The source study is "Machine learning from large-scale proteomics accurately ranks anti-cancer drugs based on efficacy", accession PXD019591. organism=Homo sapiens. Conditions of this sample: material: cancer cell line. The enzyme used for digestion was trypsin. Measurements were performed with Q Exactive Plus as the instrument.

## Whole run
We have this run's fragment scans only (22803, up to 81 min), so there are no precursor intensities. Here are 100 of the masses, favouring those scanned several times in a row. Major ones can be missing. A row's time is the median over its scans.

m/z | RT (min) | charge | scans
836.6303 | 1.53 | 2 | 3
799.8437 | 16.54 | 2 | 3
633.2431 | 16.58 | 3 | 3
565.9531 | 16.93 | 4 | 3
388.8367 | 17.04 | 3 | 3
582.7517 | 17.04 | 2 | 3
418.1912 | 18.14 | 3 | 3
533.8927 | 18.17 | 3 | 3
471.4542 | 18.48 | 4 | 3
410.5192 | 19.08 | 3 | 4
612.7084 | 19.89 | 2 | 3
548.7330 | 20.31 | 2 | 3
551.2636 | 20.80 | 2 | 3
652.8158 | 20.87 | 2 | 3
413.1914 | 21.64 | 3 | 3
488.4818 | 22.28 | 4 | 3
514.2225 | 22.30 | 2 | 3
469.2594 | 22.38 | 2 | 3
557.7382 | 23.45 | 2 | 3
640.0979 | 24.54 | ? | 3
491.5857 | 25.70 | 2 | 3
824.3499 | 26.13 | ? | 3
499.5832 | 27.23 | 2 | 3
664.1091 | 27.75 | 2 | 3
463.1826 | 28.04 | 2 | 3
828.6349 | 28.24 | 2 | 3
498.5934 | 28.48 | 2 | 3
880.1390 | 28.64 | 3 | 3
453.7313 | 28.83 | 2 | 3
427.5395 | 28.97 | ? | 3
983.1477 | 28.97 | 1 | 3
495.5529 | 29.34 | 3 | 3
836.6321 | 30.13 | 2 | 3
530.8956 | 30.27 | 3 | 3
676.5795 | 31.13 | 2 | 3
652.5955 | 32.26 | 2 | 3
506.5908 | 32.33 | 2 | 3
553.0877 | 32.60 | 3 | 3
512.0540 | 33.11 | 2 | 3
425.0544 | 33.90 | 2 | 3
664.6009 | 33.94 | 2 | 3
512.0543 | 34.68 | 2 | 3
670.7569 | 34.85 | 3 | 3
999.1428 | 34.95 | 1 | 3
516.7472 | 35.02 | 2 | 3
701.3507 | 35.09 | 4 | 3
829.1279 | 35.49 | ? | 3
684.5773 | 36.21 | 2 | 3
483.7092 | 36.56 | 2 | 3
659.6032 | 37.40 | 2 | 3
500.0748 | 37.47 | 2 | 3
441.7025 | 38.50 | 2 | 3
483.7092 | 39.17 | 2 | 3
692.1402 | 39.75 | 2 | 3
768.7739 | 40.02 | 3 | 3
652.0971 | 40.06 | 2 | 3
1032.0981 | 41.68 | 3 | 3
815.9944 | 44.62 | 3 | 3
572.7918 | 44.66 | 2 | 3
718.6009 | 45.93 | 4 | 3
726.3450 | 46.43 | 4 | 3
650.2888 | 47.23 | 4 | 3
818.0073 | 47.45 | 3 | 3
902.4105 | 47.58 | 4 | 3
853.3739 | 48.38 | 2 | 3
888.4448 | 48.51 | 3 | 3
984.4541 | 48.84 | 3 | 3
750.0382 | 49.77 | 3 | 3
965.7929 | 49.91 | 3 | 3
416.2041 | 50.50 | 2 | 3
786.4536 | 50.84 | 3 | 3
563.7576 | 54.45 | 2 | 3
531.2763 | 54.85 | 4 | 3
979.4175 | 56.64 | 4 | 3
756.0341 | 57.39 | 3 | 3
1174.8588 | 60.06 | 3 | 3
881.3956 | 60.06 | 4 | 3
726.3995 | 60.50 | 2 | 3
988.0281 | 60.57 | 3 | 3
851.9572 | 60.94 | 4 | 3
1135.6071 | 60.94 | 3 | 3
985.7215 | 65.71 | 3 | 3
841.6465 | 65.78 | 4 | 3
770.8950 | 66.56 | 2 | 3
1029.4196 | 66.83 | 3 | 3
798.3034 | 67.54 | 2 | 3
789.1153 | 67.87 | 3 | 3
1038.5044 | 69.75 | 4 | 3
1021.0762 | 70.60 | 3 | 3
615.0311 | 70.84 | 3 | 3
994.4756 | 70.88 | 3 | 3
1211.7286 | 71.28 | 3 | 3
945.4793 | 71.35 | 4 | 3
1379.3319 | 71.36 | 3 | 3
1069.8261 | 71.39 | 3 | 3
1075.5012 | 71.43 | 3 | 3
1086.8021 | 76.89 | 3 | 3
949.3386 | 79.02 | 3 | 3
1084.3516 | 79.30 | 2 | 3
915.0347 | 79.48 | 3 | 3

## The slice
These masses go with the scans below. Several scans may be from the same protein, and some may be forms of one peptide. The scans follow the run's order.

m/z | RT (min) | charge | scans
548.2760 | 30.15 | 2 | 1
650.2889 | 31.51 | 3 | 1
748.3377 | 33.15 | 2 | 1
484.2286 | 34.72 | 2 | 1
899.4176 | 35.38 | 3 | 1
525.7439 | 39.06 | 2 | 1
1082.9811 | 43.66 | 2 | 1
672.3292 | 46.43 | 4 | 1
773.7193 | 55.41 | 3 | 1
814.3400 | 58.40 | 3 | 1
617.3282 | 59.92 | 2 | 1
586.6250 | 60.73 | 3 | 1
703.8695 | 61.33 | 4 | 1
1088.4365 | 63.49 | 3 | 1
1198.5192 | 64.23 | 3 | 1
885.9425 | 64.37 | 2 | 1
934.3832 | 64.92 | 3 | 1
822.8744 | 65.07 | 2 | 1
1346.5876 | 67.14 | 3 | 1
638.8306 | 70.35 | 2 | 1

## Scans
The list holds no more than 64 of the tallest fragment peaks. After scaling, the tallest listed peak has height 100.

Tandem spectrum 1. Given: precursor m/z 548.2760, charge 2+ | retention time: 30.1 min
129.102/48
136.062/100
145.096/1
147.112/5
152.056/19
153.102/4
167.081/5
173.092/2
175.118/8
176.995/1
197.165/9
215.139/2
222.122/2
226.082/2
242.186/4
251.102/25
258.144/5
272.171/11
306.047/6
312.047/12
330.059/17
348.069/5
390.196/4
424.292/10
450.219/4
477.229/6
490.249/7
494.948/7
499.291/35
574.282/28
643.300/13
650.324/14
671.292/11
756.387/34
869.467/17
Fragment matches:
y1+	147.11
y3+	390.20
y4+	477.23
y5+	574.28
b2+	242.19
y1-H2O+	129.10
y2-H2O+	258.14
y6-H3PO4+	643.30
y7-H3PO4+	756.39
y8-H3PO4+	869.47
b4-H3PO4+	424.29
prec-H3PO4++	499.29
Best hit: KLLS(ph)PSNEK (confident, 99%)
From: Ubiquitin carboxyl-terminal hydrolase 10 (USP10, Q14694)

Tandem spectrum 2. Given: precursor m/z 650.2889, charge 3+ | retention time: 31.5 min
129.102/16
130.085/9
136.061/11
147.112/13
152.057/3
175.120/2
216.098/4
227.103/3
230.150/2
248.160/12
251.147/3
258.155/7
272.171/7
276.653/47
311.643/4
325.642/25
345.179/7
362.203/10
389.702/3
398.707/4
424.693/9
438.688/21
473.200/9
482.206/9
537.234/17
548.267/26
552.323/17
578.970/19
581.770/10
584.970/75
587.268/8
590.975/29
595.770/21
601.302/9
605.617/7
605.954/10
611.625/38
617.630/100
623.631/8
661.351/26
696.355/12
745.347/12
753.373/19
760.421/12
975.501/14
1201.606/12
Fragment matches:
y1+	147.11
y2+	248.16
y3+	362.20
y5+	548.27
y6+	661.35
y7+	760.42
y9+	975.50
y11+	1201.61
y11++	601.30
b2+	258.16
y1-H2O+	129.10
y1-NH3+	130.09
y2-H2O+	230.15
y3-NH3+	345.18
b5-H3PO4++	325.64
b7-H3PO4++	438.69
b8-H3PO4++	482.21
b10-H3PO4++	595.77
b13-H3PO4++	745.35
prec-H3PO4+++	617.63
int SQ	216.10
int PE	227.10
Best hit: TRS(ph)RS(ph)PESQVIGENTK (probable, 85%) or T(ph)RSRS(ph)PESQVIGENTK (unlikely, 10%)
From: Isoform 2 of Zinc finger Ran-binding domain-containing protein 2 (ZRANB2, O95218-2)

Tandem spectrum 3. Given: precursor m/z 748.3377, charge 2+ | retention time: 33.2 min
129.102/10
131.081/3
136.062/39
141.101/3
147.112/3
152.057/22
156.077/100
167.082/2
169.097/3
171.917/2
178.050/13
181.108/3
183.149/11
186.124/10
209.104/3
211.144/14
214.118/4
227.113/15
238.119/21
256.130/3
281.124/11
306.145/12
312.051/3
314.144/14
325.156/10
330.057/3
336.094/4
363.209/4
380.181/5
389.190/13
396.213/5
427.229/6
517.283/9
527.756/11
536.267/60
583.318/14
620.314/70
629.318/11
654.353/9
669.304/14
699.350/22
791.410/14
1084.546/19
Fragment matches:
y1+	156.08
y2+	227.11
y3+	314.14
y4+	427.23
y6+	583.32
y7+	654.35
y8+	791.41
y8++	396.21
y13++	669.30
b3+	256.13
y2-H2O+	209.10
y11-H3PO4++	536.27
y13-H3PO4++	620.31
b3-H2O+	238.12
b12-H3PO4+	1084.55
a2+	131.08
prec-H3PO4++	699.35
int AP-CO	141.10
int AP	169.10
int PAS(ph)	336.09
Best hit: SAPAS(ph)PNHAGVLSAH (confident, 98%)
From: Forkhead box protein K2 (FOXK2, Q01167)

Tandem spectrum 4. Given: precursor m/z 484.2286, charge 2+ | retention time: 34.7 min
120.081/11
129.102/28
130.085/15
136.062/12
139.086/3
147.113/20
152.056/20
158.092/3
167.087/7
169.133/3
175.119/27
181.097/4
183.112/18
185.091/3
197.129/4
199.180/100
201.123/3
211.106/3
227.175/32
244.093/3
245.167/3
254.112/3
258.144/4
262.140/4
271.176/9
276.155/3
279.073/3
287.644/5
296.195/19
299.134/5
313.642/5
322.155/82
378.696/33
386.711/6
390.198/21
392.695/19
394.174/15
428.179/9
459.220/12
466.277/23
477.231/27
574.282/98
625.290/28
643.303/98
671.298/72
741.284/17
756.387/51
Against scan 1, the neutral mass is about 128.09 Da lighter. The peaks in common include scan 1's y1+, y3+, y4+ and y5+.
Fragment matches:
y1+	147.11
y2+	276.16
y3+	390.20
y4+	477.23
y5+	574.28
y5++	287.64
y6+	741.28
b2+	227.18
b3+	394.17
y1-H2O+	129.10
y1-NH3+	130.09
y2-H2O+	258.14
y4-H2O+	459.22
y6-H3PO4+	643.30
y6-H3PO4++	322.16
y7-H3PO4+	756.39
y7-H3PO4++	378.70
b3-H3PO4+	296.20
a2+	199.18
int PS	185.09
int NE	244.09
int PSN	299.13
int PSNE	428.18
Best hit: LLS(ph)PSNEK (confident, 99%)
From: Ubiquitin carboxyl-terminal hydrolase 10 (USP10, Q14694)

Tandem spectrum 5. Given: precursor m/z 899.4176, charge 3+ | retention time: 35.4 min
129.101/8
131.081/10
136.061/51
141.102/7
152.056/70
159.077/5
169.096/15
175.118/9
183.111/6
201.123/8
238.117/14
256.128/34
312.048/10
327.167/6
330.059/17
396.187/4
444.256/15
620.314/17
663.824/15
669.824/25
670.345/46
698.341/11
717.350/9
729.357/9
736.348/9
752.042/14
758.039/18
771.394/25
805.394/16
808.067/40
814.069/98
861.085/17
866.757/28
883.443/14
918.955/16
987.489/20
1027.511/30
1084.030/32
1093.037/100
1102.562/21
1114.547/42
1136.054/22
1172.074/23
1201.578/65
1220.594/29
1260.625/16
Fragment matches:
y1+	175.12
b2+	159.08
b3+	256.13
b4+	327.17
b12+	1102.56
b14+	1260.63
y4-H3PO4+	444.26
y6-H3PO4+	670.35
y7-H3PO4+	771.39
y10-H3PO4+	1027.51
y11-H3PO4+	1114.55
y12-H3PO4+	1201.58
y13-H3PO4++	669.82
y16-H3PO4++	805.39
y18-H3PO4++	883.44
y19-H3PO4++	918.96
y20-H3PO4++	987.49
y22-H3PO4++	1093.04
y24-H3PO4++	1172.07
y25-H3PO4++	1220.59
b3-H2O+	238.12
b5-H2O+	396.19
a2+	131.08
prec-H3PO4+++	866.76
int AP-CO	141.10
int AP	169.10
int LS-H2O	183.11
int LS	201.12
Best hit: SAPASPNHAGVLSAHSSGAQTPES(ph)LSR (possible, 50%) or SAPASPNHAGVLSAHSSGAQTPESLS(ph)R (possible, 45%)
From: Forkhead box protein K2 (FOXK2, Q01167)

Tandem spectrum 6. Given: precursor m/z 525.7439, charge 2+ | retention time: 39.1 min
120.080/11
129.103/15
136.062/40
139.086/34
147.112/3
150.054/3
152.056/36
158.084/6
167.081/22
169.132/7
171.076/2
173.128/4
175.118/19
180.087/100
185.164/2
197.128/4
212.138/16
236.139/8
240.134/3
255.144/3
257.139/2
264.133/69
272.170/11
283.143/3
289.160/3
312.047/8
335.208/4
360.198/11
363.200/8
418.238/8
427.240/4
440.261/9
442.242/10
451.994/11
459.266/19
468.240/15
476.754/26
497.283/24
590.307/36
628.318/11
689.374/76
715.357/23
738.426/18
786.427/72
Fragment matches:
y1+	175.12
y3+	289.16
y4+	360.20
y5+	459.27
y6+	590.31
y7+	689.37
y8+	786.43
y9++	442.24
b2-H3PO4+	167.08
b3-H3PO4+	264.13
b4-H3PO4+	363.20
prec-H3PO4++	476.75
int PV-CO	169.13
int PV	197.13
Best hit: S(ph)PPVMVAGGR (confident, 99%)
From: Flotillin-1 (FLOT1, O75955)

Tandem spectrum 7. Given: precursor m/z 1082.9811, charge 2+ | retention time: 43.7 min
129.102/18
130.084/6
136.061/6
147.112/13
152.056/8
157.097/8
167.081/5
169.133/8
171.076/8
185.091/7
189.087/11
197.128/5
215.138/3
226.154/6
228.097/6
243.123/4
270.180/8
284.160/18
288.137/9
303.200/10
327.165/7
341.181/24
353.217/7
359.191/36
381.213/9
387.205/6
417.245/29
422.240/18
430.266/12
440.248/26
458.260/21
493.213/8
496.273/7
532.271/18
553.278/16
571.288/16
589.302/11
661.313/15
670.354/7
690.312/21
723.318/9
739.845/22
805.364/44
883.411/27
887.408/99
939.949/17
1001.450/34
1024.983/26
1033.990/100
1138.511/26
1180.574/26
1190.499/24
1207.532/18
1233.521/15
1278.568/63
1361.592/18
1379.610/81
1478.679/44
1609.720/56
Fragment matches:
y1+	147.11
y3+	303.20
y4+	417.25
y5+	532.27
y6+	661.31
y8+	887.41
y9+	1001.45
y10+	1138.51
b2+	189.09
b4+	359.19
b5+	458.26
b6+	589.30
y1-H2O+	129.10
y1-NH3+	130.08
y11-H3PO4+	1207.53
y13-H3PO4+	1379.61
y13-H3PO4++	690.31
y14-H3PO4+	1478.68
y14-H3PO4++	739.85
y15-H3PO4+	1609.72
y15-H3PO4++	805.36
y17-H3PO4++	883.41
y18-H3PO4++	939.95
b2-H2O+	171.08
b3-H2O+	284.16
b4-H2O+	341.18
b5-H2O+	440.25
b6-H2O+	571.29
b7-H2O+	670.35
b12-H3PO4+	1180.57
a5+	430.27
prec-H3PO4++	1033.99
int GV	157.10
int TI-H2O	197.13
int TI	215.14
int IGV	270.18
int GVM	288.14
int GVMV	387.21
Best hit: STIGVMVTAS(ph)HNPEEDNGVK (likely, 70%) or STIGVMVT(ph)ASHNPEEDNGVK (unlikely, 25%)
From: Phosphoacetylglucosamine mutase (PGM3, O95394)

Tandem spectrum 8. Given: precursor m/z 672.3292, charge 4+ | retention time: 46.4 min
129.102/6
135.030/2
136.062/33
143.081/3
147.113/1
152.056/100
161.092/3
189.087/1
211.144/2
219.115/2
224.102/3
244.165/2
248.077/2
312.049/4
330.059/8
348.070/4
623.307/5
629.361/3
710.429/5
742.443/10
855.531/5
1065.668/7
Fragment matches:
y1+	147.11
y2+	244.17
y6+	629.36
y7+	742.44
y8+	855.53
y10+	1065.67
y13++	710.43
b2+	189.09
y1-H2O+	129.10
a2+	161.09
Best hit: TSS(ph)S(ph)ETEEKKPEKPLILQSLGPK (possible, 40%) or TSS(ph)SET(ph)EEKKPEKPLILQSLGPK (unlikely, 20%) or TSSS(ph)ET(ph)EEKKPEKPLILQSLGPK (unlikely, 15%)
From: CD2-associated protein (CD2AP, Q9Y5K6), if the peptide is right

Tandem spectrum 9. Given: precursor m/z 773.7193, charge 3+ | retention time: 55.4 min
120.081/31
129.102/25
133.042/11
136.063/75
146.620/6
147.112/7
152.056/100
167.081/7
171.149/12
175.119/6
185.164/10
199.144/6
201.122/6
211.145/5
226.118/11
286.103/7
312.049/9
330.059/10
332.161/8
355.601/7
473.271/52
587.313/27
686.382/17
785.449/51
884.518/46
Fragment matches:
y1+	147.11
y4+	473.27
y5+	587.31
y6+	686.38
y7+	785.45
y8+	884.52
y1-H2O+	129.10
int VV-CO	171.15
int VV	199.14
int PQ	226.12
imm F	120.08
imm C(cam)	133.04
Best hit: GHFEAFGTLTDC(cam)VVVVNPQTK (probable, 90%)
From: Heterogeneous nuclear ribonucleoprotein A0 (HNRNPA0, Q13151)

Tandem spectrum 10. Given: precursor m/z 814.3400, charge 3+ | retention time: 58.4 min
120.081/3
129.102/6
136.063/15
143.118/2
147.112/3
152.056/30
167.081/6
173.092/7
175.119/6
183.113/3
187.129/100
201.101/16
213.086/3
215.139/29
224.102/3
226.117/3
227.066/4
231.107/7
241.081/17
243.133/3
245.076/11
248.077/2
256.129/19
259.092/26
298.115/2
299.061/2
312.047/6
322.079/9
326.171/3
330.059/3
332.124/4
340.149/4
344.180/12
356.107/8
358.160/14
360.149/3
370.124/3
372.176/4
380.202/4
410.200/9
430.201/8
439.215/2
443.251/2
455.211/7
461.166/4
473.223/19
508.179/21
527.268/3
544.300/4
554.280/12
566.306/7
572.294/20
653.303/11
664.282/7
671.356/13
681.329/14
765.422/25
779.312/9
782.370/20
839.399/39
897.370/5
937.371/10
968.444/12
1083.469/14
Fragment matches:
y5+	508.18
y6+	664.28
y7+	779.31
y9+	937.37
b2+	215.14
b3+	344.18
b4+	473.22
b5+	572.29
b6+	671.36
y3-H3PO4+	256.13
y5-H3PO4+	410.20
y6-H3PO4+	566.31
y7-H3PO4+	681.33
y8-H3PO4+	782.37
y9-H3PO4+	839.40
y10-H3PO4+	968.44
y11-H3PO4+	1083.47
b3-H2O+	326.17
b4-H2O+	455.21
b5-H2O+	554.28
a5+	544.30
int ED-H2O	227.07
int EE-H2O	241.08
int LE	243.13
int ED	245.08
int EE	259.09
int PGS(ph)	322.08
int MAE	332.12
int EEV-H2O	340.15
int EEV	358.16
int LEE	372.18
int GTDR	430.20
int MAEE	461.17
Best hit: TLEEVVMAEEEDEGTDRPGS(ph)PA (confident, 99%)
From: SAC3 domain-containing protein 1 (SAC3D1, A6NKF1)

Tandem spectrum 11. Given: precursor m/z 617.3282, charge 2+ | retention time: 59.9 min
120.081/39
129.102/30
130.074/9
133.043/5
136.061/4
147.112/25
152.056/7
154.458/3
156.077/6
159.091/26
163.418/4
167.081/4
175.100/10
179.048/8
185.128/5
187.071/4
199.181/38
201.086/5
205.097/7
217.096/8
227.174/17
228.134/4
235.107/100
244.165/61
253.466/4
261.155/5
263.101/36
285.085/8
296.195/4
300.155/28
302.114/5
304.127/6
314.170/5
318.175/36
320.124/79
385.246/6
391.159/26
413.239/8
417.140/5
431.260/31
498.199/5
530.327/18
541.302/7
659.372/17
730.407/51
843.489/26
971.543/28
Fragment matches:
y1+	147.11
y2+	261.16
y3+	318.18
y4+	431.26
y5+	530.33
y6+	659.37
y7+	730.41
y8+	843.49
y10+	971.54
b2+	263.10
b3+	320.12
b4+	391.16
y1-H2O+	129.10
y8-H2O++	413.24
b3-H2O+	302.11
a2+	235.11
int AI	185.13
int AE	201.09
int FG	205.10
int AEV	300.16
int IAE	314.17
imm F	120.08
Best hit: DFGAIAEVIGNK (confident, 99%)
From: REST corepressor 2 (RCOR2, Q8IZ40)

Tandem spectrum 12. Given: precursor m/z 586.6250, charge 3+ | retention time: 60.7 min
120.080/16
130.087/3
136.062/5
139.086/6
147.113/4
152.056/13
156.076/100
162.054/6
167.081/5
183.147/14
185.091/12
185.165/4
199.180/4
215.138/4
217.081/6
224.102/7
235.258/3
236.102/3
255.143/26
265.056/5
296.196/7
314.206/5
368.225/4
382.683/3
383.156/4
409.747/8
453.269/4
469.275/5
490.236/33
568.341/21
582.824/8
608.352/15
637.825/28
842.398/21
Fragment matches:
y1+	156.08
y2+	255.14
y3+	368.23
y4+	469.28
y5+	568.34
y7++	409.75
y10++	582.82
b2+	265.06
b2-H3PO4+	167.08
b4-H3PO4+	383.16
b8-H3PO4+	842.40
b9-H3PO4++	490.24
int PS	185.09
int TI	215.14
int SE	217.08
int IVT-H2O	296.20
int IVT	314.21
imm F	120.08
Best hit: S(ph)PSELFAQHIVTIVH (probable, 95%) or SPS(ph)ELFAQHIVTIVH (unlikely, 5%)
From: Thyroid hormone receptor-associated protein 3 (THRAP3, Q9Y2W1)

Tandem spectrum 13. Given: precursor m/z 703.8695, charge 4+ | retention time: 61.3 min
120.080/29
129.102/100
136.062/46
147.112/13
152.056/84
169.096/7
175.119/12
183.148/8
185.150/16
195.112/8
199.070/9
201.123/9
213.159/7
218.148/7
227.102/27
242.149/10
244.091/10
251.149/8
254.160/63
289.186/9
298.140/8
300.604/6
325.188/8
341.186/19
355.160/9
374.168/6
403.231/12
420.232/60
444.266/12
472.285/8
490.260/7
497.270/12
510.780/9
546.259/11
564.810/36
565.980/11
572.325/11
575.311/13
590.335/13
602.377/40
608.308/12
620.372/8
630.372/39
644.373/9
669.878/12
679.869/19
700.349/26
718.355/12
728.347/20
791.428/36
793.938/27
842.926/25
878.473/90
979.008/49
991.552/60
Fragment matches:
y1+	147.11
y2+	218.15
y3+	289.19
y4+	403.23
y6+	644.37
y8+	878.47
y9+	991.55
y10++	564.81
y12++	669.88
y17++	979.01
b2+	254.16
b6+	728.35
b14++	842.93
y1-H2O+	129.10
y2-NH3+	201.12
b4-H3PO4+	420.23
b6-H3PO4+	630.37
b9-H3PO4++	510.78
b14-H3PO4++	793.94
a6+	700.35
int PP	195.11
int EP	227.10
int LQ	242.15
int NE	244.09
int LH	251.15
imm F	120.08
Best hit: RPPS(ph)PIKFDLNEPLHLSFLQNAAK (confident, 99%)
From: Ubiquitin-like modifier-activating enzyme 6 (UBA6, A0AVT1)

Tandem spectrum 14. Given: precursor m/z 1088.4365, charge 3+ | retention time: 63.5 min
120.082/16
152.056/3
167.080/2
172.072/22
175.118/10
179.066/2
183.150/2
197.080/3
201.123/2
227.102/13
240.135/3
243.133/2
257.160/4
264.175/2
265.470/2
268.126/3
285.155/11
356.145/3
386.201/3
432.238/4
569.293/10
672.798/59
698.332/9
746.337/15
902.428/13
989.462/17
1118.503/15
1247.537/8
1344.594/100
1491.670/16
Fragment matches:
y1+	175.12
y3+	432.24
y4+	569.29
y5+	698.33
y7+	902.43
y8+	989.46
y9+	1118.50
y10+	1247.54
y11+	1344.59
y11++	672.80
y12+	1491.67
y12++	746.34
b2+	172.07
b3+	285.16
b3-NH3+	268.13
a3+	257.16
int PE	227.10
int IE	243.13
int PEE	356.15
imm F	120.08
Best hit: GNIETS(ph)SEDEDDTADLFPEESGFEHAWR (unlikely, 30%) or GNIETSS(ph)EDEDDTADLFPEESGFEHAWR (unlikely, 25%) or GNIET(ph)SSEDEDDTADLFPEESGFEHAWR (unlikely, 20%) or GNIETSSEDEDDT(ph)ADLFPEESGFEHAWR (unlikely, 15%)
From: ESF1 homolog (ESF1, Q9H501)

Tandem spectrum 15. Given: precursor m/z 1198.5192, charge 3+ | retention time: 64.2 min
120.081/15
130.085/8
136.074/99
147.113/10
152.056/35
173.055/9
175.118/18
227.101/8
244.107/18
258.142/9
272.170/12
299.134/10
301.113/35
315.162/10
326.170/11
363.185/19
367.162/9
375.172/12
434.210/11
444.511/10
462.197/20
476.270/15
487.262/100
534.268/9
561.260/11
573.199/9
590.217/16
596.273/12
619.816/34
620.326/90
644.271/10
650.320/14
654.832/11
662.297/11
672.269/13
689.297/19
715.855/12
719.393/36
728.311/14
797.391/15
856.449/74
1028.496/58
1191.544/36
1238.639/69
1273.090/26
Fragment matches:
y1+	147.11
y3+	363.19
y4+	476.27
y6+	620.33
y7+	719.39
y8+	856.45
y10+	1028.50
y12+	1238.64
y12++	619.82
y1-NH3+	130.09
y2-H2O+	258.14
y13-NH3++	654.83
b6-H3PO4+	590.22
b7-H3PO4+	689.30
int N(deam)G	173.06
int GW	244.11
int PSN	299.13
int N(deam)GQ	301.11
int PSNY	462.20
imm F	120.08
imm Y	136.07
Best hit: GS(ph)YN(deam)GQVGWFPSNYVTEEGDSPLGDHVGSLSEK (possible, 60%) or GSYNGQVGWFPSNYVTEEGDS(ph)PLGDHVGSLSEK picked at isotope +1 (unlikely, 20%)
From: SH2/SH3 adapter protein NCK1 (NCK1, P16333), if the peptide is right

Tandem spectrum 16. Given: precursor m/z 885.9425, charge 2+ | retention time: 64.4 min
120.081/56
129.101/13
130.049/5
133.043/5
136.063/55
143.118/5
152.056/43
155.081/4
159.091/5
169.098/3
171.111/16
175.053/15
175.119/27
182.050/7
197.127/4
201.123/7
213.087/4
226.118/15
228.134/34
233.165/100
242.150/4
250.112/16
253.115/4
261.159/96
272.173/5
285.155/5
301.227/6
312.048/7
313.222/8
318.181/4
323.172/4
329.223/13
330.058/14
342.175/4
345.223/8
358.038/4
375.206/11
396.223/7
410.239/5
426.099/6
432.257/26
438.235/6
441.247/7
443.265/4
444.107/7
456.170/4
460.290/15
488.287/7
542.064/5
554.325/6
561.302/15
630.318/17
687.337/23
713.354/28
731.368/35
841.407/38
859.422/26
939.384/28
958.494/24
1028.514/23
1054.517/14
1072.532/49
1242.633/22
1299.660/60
Fragment matches:
y1+	175.12
y3+	345.22
y4+	432.26
y5+	561.30
b2+	261.16
b5+	488.29
y6-H3PO4+	630.32
y7-H3PO4+	731.37
y8-H3PO4+	859.42
y8-H2O+	939.38
y9-H3PO4+	958.49
y10-H3PO4+	1072.53
y12-H3PO4+	1242.63
y13-H3PO4+	1299.66
a2+	233.17
a5+	460.29
int IG-CO	143.12
int IG	171.11
int LN	228.13
int GLN	285.16
int FIG	318.18
int NVQ	342.18
int FIGG	375.21
imm F	120.08
Best hit: LFIGGLNVQTS(ph)ESGLR (confident, 98%)
From: Heterogeneous nuclear ribonucleoprotein A0 (HNRNPA0, Q13151)

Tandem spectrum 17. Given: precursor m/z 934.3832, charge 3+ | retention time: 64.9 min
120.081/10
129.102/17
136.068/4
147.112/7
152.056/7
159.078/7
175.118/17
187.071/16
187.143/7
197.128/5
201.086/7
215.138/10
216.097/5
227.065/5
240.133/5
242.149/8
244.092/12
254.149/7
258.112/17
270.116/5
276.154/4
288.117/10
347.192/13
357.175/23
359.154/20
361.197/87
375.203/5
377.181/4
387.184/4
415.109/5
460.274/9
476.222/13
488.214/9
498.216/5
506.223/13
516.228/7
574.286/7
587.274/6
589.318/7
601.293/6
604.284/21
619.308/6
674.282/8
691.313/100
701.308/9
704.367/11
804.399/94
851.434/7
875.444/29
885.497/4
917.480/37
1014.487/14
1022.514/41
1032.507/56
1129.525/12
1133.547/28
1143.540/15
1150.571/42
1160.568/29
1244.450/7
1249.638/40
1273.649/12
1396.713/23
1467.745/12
Fragment matches:
y1+	175.12
y2+	361.20
y3+	476.22
y4+	604.28
y5+	691.31
y6+	804.40
y7+	917.48
y8+	1032.51
y9+	1160.57
y10+	1273.65
b3+	387.18
b4+	516.23
b6+	701.31
y5-NH3+	674.28
y9-NH3+	1143.54
b2-H2O+	240.13
b4-H2O+	498.22
b11-H3PO4+	1244.45
int AD-CO	159.08
int AD	187.07
int SQ	216.10
int LQ	242.15
int EN	244.09
int LQD	357.18
Best hit: KEEENADS(ph)DDEGELQDLLSQDWR (confident, 99%)
From: Zinc finger protein 830 (ZNF830, Q96NB3)

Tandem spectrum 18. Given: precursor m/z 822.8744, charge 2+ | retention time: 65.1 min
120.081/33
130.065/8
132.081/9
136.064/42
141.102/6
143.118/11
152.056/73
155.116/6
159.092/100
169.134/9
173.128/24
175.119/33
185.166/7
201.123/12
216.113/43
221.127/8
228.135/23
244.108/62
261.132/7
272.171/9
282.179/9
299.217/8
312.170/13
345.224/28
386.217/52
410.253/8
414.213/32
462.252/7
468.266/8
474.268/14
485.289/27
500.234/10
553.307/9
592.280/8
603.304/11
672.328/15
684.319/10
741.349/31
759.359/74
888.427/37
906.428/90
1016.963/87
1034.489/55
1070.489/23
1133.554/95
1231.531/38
Fragment matches:
y1+	175.12
y3+	345.22
y4+	474.27
y5+	603.30
y10+	1231.53
b3+	228.14
b4+	414.21
y6-H3PO4+	672.33
y7-H3PO4+	759.36
y8-H3PO4+	906.43
y9-H3PO4+	1034.49
y10-H3PO4+	1133.55
a2+	143.12
a4+	386.22
int GW-CO	216.11
int GW	244.11
imm F	120.08
imm W	159.09
Best hit: GLGWVQFSS(ph)EEGLR (probable, 85%) or GLGWVQFS(ph)SEEGLR (unlikely, 10%)
From: SRA stem-loop-interacting RNA-binding protein, mitochondrial (SLIRP, Q9GZT3)

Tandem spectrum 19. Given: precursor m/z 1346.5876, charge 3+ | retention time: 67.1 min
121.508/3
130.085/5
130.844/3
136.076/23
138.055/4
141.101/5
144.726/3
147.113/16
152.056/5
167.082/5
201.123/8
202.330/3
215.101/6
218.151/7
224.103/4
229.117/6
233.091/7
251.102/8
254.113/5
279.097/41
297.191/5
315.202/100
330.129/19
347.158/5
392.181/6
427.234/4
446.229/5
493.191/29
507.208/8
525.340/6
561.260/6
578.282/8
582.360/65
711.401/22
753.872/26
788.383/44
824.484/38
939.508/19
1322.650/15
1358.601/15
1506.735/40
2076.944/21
Fragment matches:
y1+	147.11
y2+	218.15
y3+	315.20
y5+	525.34
y6+	582.36
y7+	711.40
y8+	824.48
y9+	939.51
b2+	279.10
b4+	493.19
b18+	2076.94
y1-NH3+	130.09
y2-NH3+	201.12
y3-H2O+	297.19
y14-H3PO4+	1322.65
y16-H3PO4+	1506.74
y16-H3PO4++	753.87
b7-H2O+	788.38
a2+	251.10
int DV	215.10
int DL	229.12
int DVD	330.13
imm Y	136.08
Best hit: YDVDLSLTTQDTEHDMVISTS(ph)PSGGS(ph)EADIEGPLPAK picked at isotope +2 (unlikely, 30%) or YDVDLSLTTQDTEHDMVISTS(ph)PS(ph)GGSEADIEGPLPAK picked at isotope +2 (unlikely, 15%) or YDVDLSLTTQDTEHDMVIS(ph)TSPSGGS(ph)EADIEGPLPAK picked at isotope +2 (unlikely, 15%) or YDVDLS(ph)LTTQDTEHDMVISTSPSGGS(ph)EADIEGPLPAK picked at isotope +2 (unlikely, 10%)
From: Protein SON (SON, P18583), if the peptide is right

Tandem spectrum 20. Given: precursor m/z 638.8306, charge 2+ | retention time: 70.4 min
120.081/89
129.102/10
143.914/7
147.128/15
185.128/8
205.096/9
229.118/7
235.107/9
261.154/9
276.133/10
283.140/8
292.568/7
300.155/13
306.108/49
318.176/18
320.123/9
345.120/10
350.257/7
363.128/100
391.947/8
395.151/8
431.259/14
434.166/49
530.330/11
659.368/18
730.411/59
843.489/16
Compared with scan 11, the neutral mass is about 43.00 Da heavier. The peaks in common include scan 11's y2+, y3+, y4+, y5+, y6+, y7+ and y8+. Moved by the same mass: that scan's b2+ to 306.11, b3+ to 363.13, b4+ to 434.17.
Fragment matches:
y2+	261.15
y3+	318.18
y4+	431.26
y5+	530.33
y6+	659.37
y7+	730.41
y8+	843.49
b2+	306.11
b3+	363.13
b4+	434.17
y1-H2O+	129.10
b3-H2O+	345.12
int AI	185.13
int FG	205.10
int EV	229.12
int FGA	276.13
int AEV	300.16
imm F	120.08
Best hit: (carb)-DFGAIAEVIGNK (probable, 90%)
From: REST corepressor 2 (RCOR2, Q8IZ40)

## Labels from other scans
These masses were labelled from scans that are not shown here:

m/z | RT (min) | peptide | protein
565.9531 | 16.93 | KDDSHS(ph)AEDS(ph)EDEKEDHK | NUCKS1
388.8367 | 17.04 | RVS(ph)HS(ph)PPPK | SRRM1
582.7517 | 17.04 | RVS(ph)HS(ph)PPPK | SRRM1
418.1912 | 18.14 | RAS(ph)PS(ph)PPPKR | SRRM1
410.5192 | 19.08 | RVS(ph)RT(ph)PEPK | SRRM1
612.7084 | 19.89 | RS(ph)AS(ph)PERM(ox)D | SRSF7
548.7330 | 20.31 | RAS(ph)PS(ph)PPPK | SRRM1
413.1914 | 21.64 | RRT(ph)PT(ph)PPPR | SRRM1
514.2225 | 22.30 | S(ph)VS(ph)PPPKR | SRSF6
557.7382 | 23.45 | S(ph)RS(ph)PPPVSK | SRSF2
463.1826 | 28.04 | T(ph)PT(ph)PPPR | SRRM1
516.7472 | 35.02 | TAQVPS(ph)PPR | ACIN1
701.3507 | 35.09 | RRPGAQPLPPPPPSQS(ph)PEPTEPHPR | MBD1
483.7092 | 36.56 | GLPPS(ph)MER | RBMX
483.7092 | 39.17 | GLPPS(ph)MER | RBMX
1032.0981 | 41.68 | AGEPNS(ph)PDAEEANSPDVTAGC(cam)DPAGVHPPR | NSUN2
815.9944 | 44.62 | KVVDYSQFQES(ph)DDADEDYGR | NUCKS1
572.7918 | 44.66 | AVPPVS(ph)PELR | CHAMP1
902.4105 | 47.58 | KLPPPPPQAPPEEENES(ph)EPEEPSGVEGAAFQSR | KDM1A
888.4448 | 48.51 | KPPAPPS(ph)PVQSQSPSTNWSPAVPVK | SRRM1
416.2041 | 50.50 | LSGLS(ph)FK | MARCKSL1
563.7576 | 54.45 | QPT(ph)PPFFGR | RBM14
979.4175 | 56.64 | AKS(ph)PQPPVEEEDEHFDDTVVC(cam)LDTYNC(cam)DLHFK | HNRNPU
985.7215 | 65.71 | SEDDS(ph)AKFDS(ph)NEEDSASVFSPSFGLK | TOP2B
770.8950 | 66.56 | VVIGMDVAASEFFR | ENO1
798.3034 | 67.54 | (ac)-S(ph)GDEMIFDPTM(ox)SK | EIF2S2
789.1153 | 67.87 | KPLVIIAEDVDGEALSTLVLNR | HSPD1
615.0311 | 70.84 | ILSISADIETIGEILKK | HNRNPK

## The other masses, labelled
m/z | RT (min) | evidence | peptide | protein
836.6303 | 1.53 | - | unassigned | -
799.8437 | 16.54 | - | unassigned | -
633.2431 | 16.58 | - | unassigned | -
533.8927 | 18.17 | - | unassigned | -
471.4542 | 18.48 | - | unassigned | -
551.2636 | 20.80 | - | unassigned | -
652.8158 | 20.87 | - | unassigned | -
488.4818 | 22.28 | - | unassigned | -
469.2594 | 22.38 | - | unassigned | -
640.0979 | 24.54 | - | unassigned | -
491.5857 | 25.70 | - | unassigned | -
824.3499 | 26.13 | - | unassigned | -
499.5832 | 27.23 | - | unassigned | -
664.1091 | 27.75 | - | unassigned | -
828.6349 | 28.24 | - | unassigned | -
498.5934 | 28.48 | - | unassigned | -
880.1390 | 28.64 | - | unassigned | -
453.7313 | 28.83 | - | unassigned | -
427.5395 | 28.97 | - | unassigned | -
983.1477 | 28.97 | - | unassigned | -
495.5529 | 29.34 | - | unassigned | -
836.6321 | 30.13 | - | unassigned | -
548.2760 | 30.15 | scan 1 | KLLS(ph)PSNEK | USP10
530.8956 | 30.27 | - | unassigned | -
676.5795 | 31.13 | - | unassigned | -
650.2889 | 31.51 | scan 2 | TRS(ph)RS(ph)PESQVIGENTK (site uncertain) | ZRANB2
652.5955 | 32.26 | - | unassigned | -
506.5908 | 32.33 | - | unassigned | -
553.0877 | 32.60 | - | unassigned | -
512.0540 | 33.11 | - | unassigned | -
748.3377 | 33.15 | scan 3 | SAPAS(ph)PNHAGVLSAH | FOXK2
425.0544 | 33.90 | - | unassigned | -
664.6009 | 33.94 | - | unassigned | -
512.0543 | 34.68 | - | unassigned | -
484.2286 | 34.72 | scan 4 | LLS(ph)PSNEK | USP10
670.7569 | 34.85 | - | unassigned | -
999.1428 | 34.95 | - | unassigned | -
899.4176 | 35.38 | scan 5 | SAPASPNHAGVLSAHSSGAQTPES(ph)LSR (site uncertain) | FOXK2
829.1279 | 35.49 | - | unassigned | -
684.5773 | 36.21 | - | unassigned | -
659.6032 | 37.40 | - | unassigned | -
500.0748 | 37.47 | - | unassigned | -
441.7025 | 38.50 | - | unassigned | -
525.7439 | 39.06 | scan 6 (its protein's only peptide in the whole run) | S(ph)PPVMVAGGR | FLOT1 (rests on one peptide)
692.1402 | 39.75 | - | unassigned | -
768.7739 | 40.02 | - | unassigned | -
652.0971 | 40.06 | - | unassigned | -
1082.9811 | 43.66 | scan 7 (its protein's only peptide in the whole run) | STIGVMVTAS(ph)HNPEEDNGVK (site uncertain) | PGM3 (rests on one peptide)
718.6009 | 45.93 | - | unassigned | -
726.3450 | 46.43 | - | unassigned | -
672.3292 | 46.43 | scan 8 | TSS(ph)S(ph)ETEEKKPEKPLILQSLGPK (only a guess) | CD2AP, if the peptide is right
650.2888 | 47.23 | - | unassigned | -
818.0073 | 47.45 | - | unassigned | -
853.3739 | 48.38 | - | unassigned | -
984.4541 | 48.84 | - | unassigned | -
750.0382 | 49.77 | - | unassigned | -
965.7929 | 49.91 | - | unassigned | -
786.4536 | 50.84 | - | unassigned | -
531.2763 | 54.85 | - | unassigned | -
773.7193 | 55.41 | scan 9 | GHFEAFGTLTDC(cam)VVVVNPQTK | HNRNPA0
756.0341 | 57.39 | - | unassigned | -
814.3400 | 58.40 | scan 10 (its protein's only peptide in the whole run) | TLEEVVMAEEEDEGTDRPGS(ph)PA | SAC3D1 (rests on one peptide)
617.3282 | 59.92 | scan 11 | DFGAIAEVIGNK | RCOR2
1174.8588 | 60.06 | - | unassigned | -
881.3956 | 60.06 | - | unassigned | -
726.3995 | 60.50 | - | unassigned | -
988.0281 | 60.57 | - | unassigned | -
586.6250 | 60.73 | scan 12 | S(ph)PSELFAQHIVTIVH (site uncertain) | THRAP3
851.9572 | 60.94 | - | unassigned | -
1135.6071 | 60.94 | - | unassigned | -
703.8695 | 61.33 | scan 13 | RPPS(ph)PIKFDLNEPLHLSFLQNAAK | UBA6
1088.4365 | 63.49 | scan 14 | GNIETS(ph)SEDEDDTADLFPEESGFEHAWR (site uncertain) | ESF1
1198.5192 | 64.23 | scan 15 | GS(ph)YN(deam)GQVGWFPSNYVTEEGDSPLGDHVGSLSEK (uncertain) | NCK1, if the peptide is right
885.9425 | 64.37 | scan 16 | LFIGGLNVQTS(ph)ESGLR | HNRNPA0
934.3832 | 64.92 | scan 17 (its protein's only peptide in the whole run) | KEEENADS(ph)DDEGELQDLLSQDWR | ZNF830 (rests on one peptide)
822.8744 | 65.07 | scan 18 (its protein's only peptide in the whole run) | GLGWVQFSS(ph)EEGLR (site uncertain) | SLIRP (rests on one peptide)
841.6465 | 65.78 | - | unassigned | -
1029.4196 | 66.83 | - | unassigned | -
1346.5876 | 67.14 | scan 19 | YDVDLSLTTQDTEHDMVISTS(ph)PSGGS(ph)EADIEGPLPAK picked at isotope +2 (only a guess) | SON, if the peptide is right
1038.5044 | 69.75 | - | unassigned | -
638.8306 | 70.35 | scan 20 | (carb)-DFGAIAEVIGNK | RCOR2
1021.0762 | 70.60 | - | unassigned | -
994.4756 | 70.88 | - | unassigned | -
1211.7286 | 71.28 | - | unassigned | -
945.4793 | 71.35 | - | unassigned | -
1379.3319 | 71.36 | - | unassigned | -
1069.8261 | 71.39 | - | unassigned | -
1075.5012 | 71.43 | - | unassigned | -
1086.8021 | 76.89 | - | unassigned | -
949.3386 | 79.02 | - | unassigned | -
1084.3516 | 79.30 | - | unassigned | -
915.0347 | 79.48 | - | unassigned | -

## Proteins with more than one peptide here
- Scans 1 and 4: 2 peptides of Ubiquitin carboxyl-terminal hydrolase 10 (USP10, Q14694). These scans cover residues 544-552 of its 798 residues.
- Scans 3 and 5: 2 peptides of Forkhead box protein K2 (FOXK2, Q01167). These scans cover residues 369-395 of its 660 residues.
- Scans 9 and 16: 2 peptides of Heterogeneous nuclear ribonucleoprotein A0 (HNRNPA0, Q13151). These scans cover residues 9-45 of its 305 residues.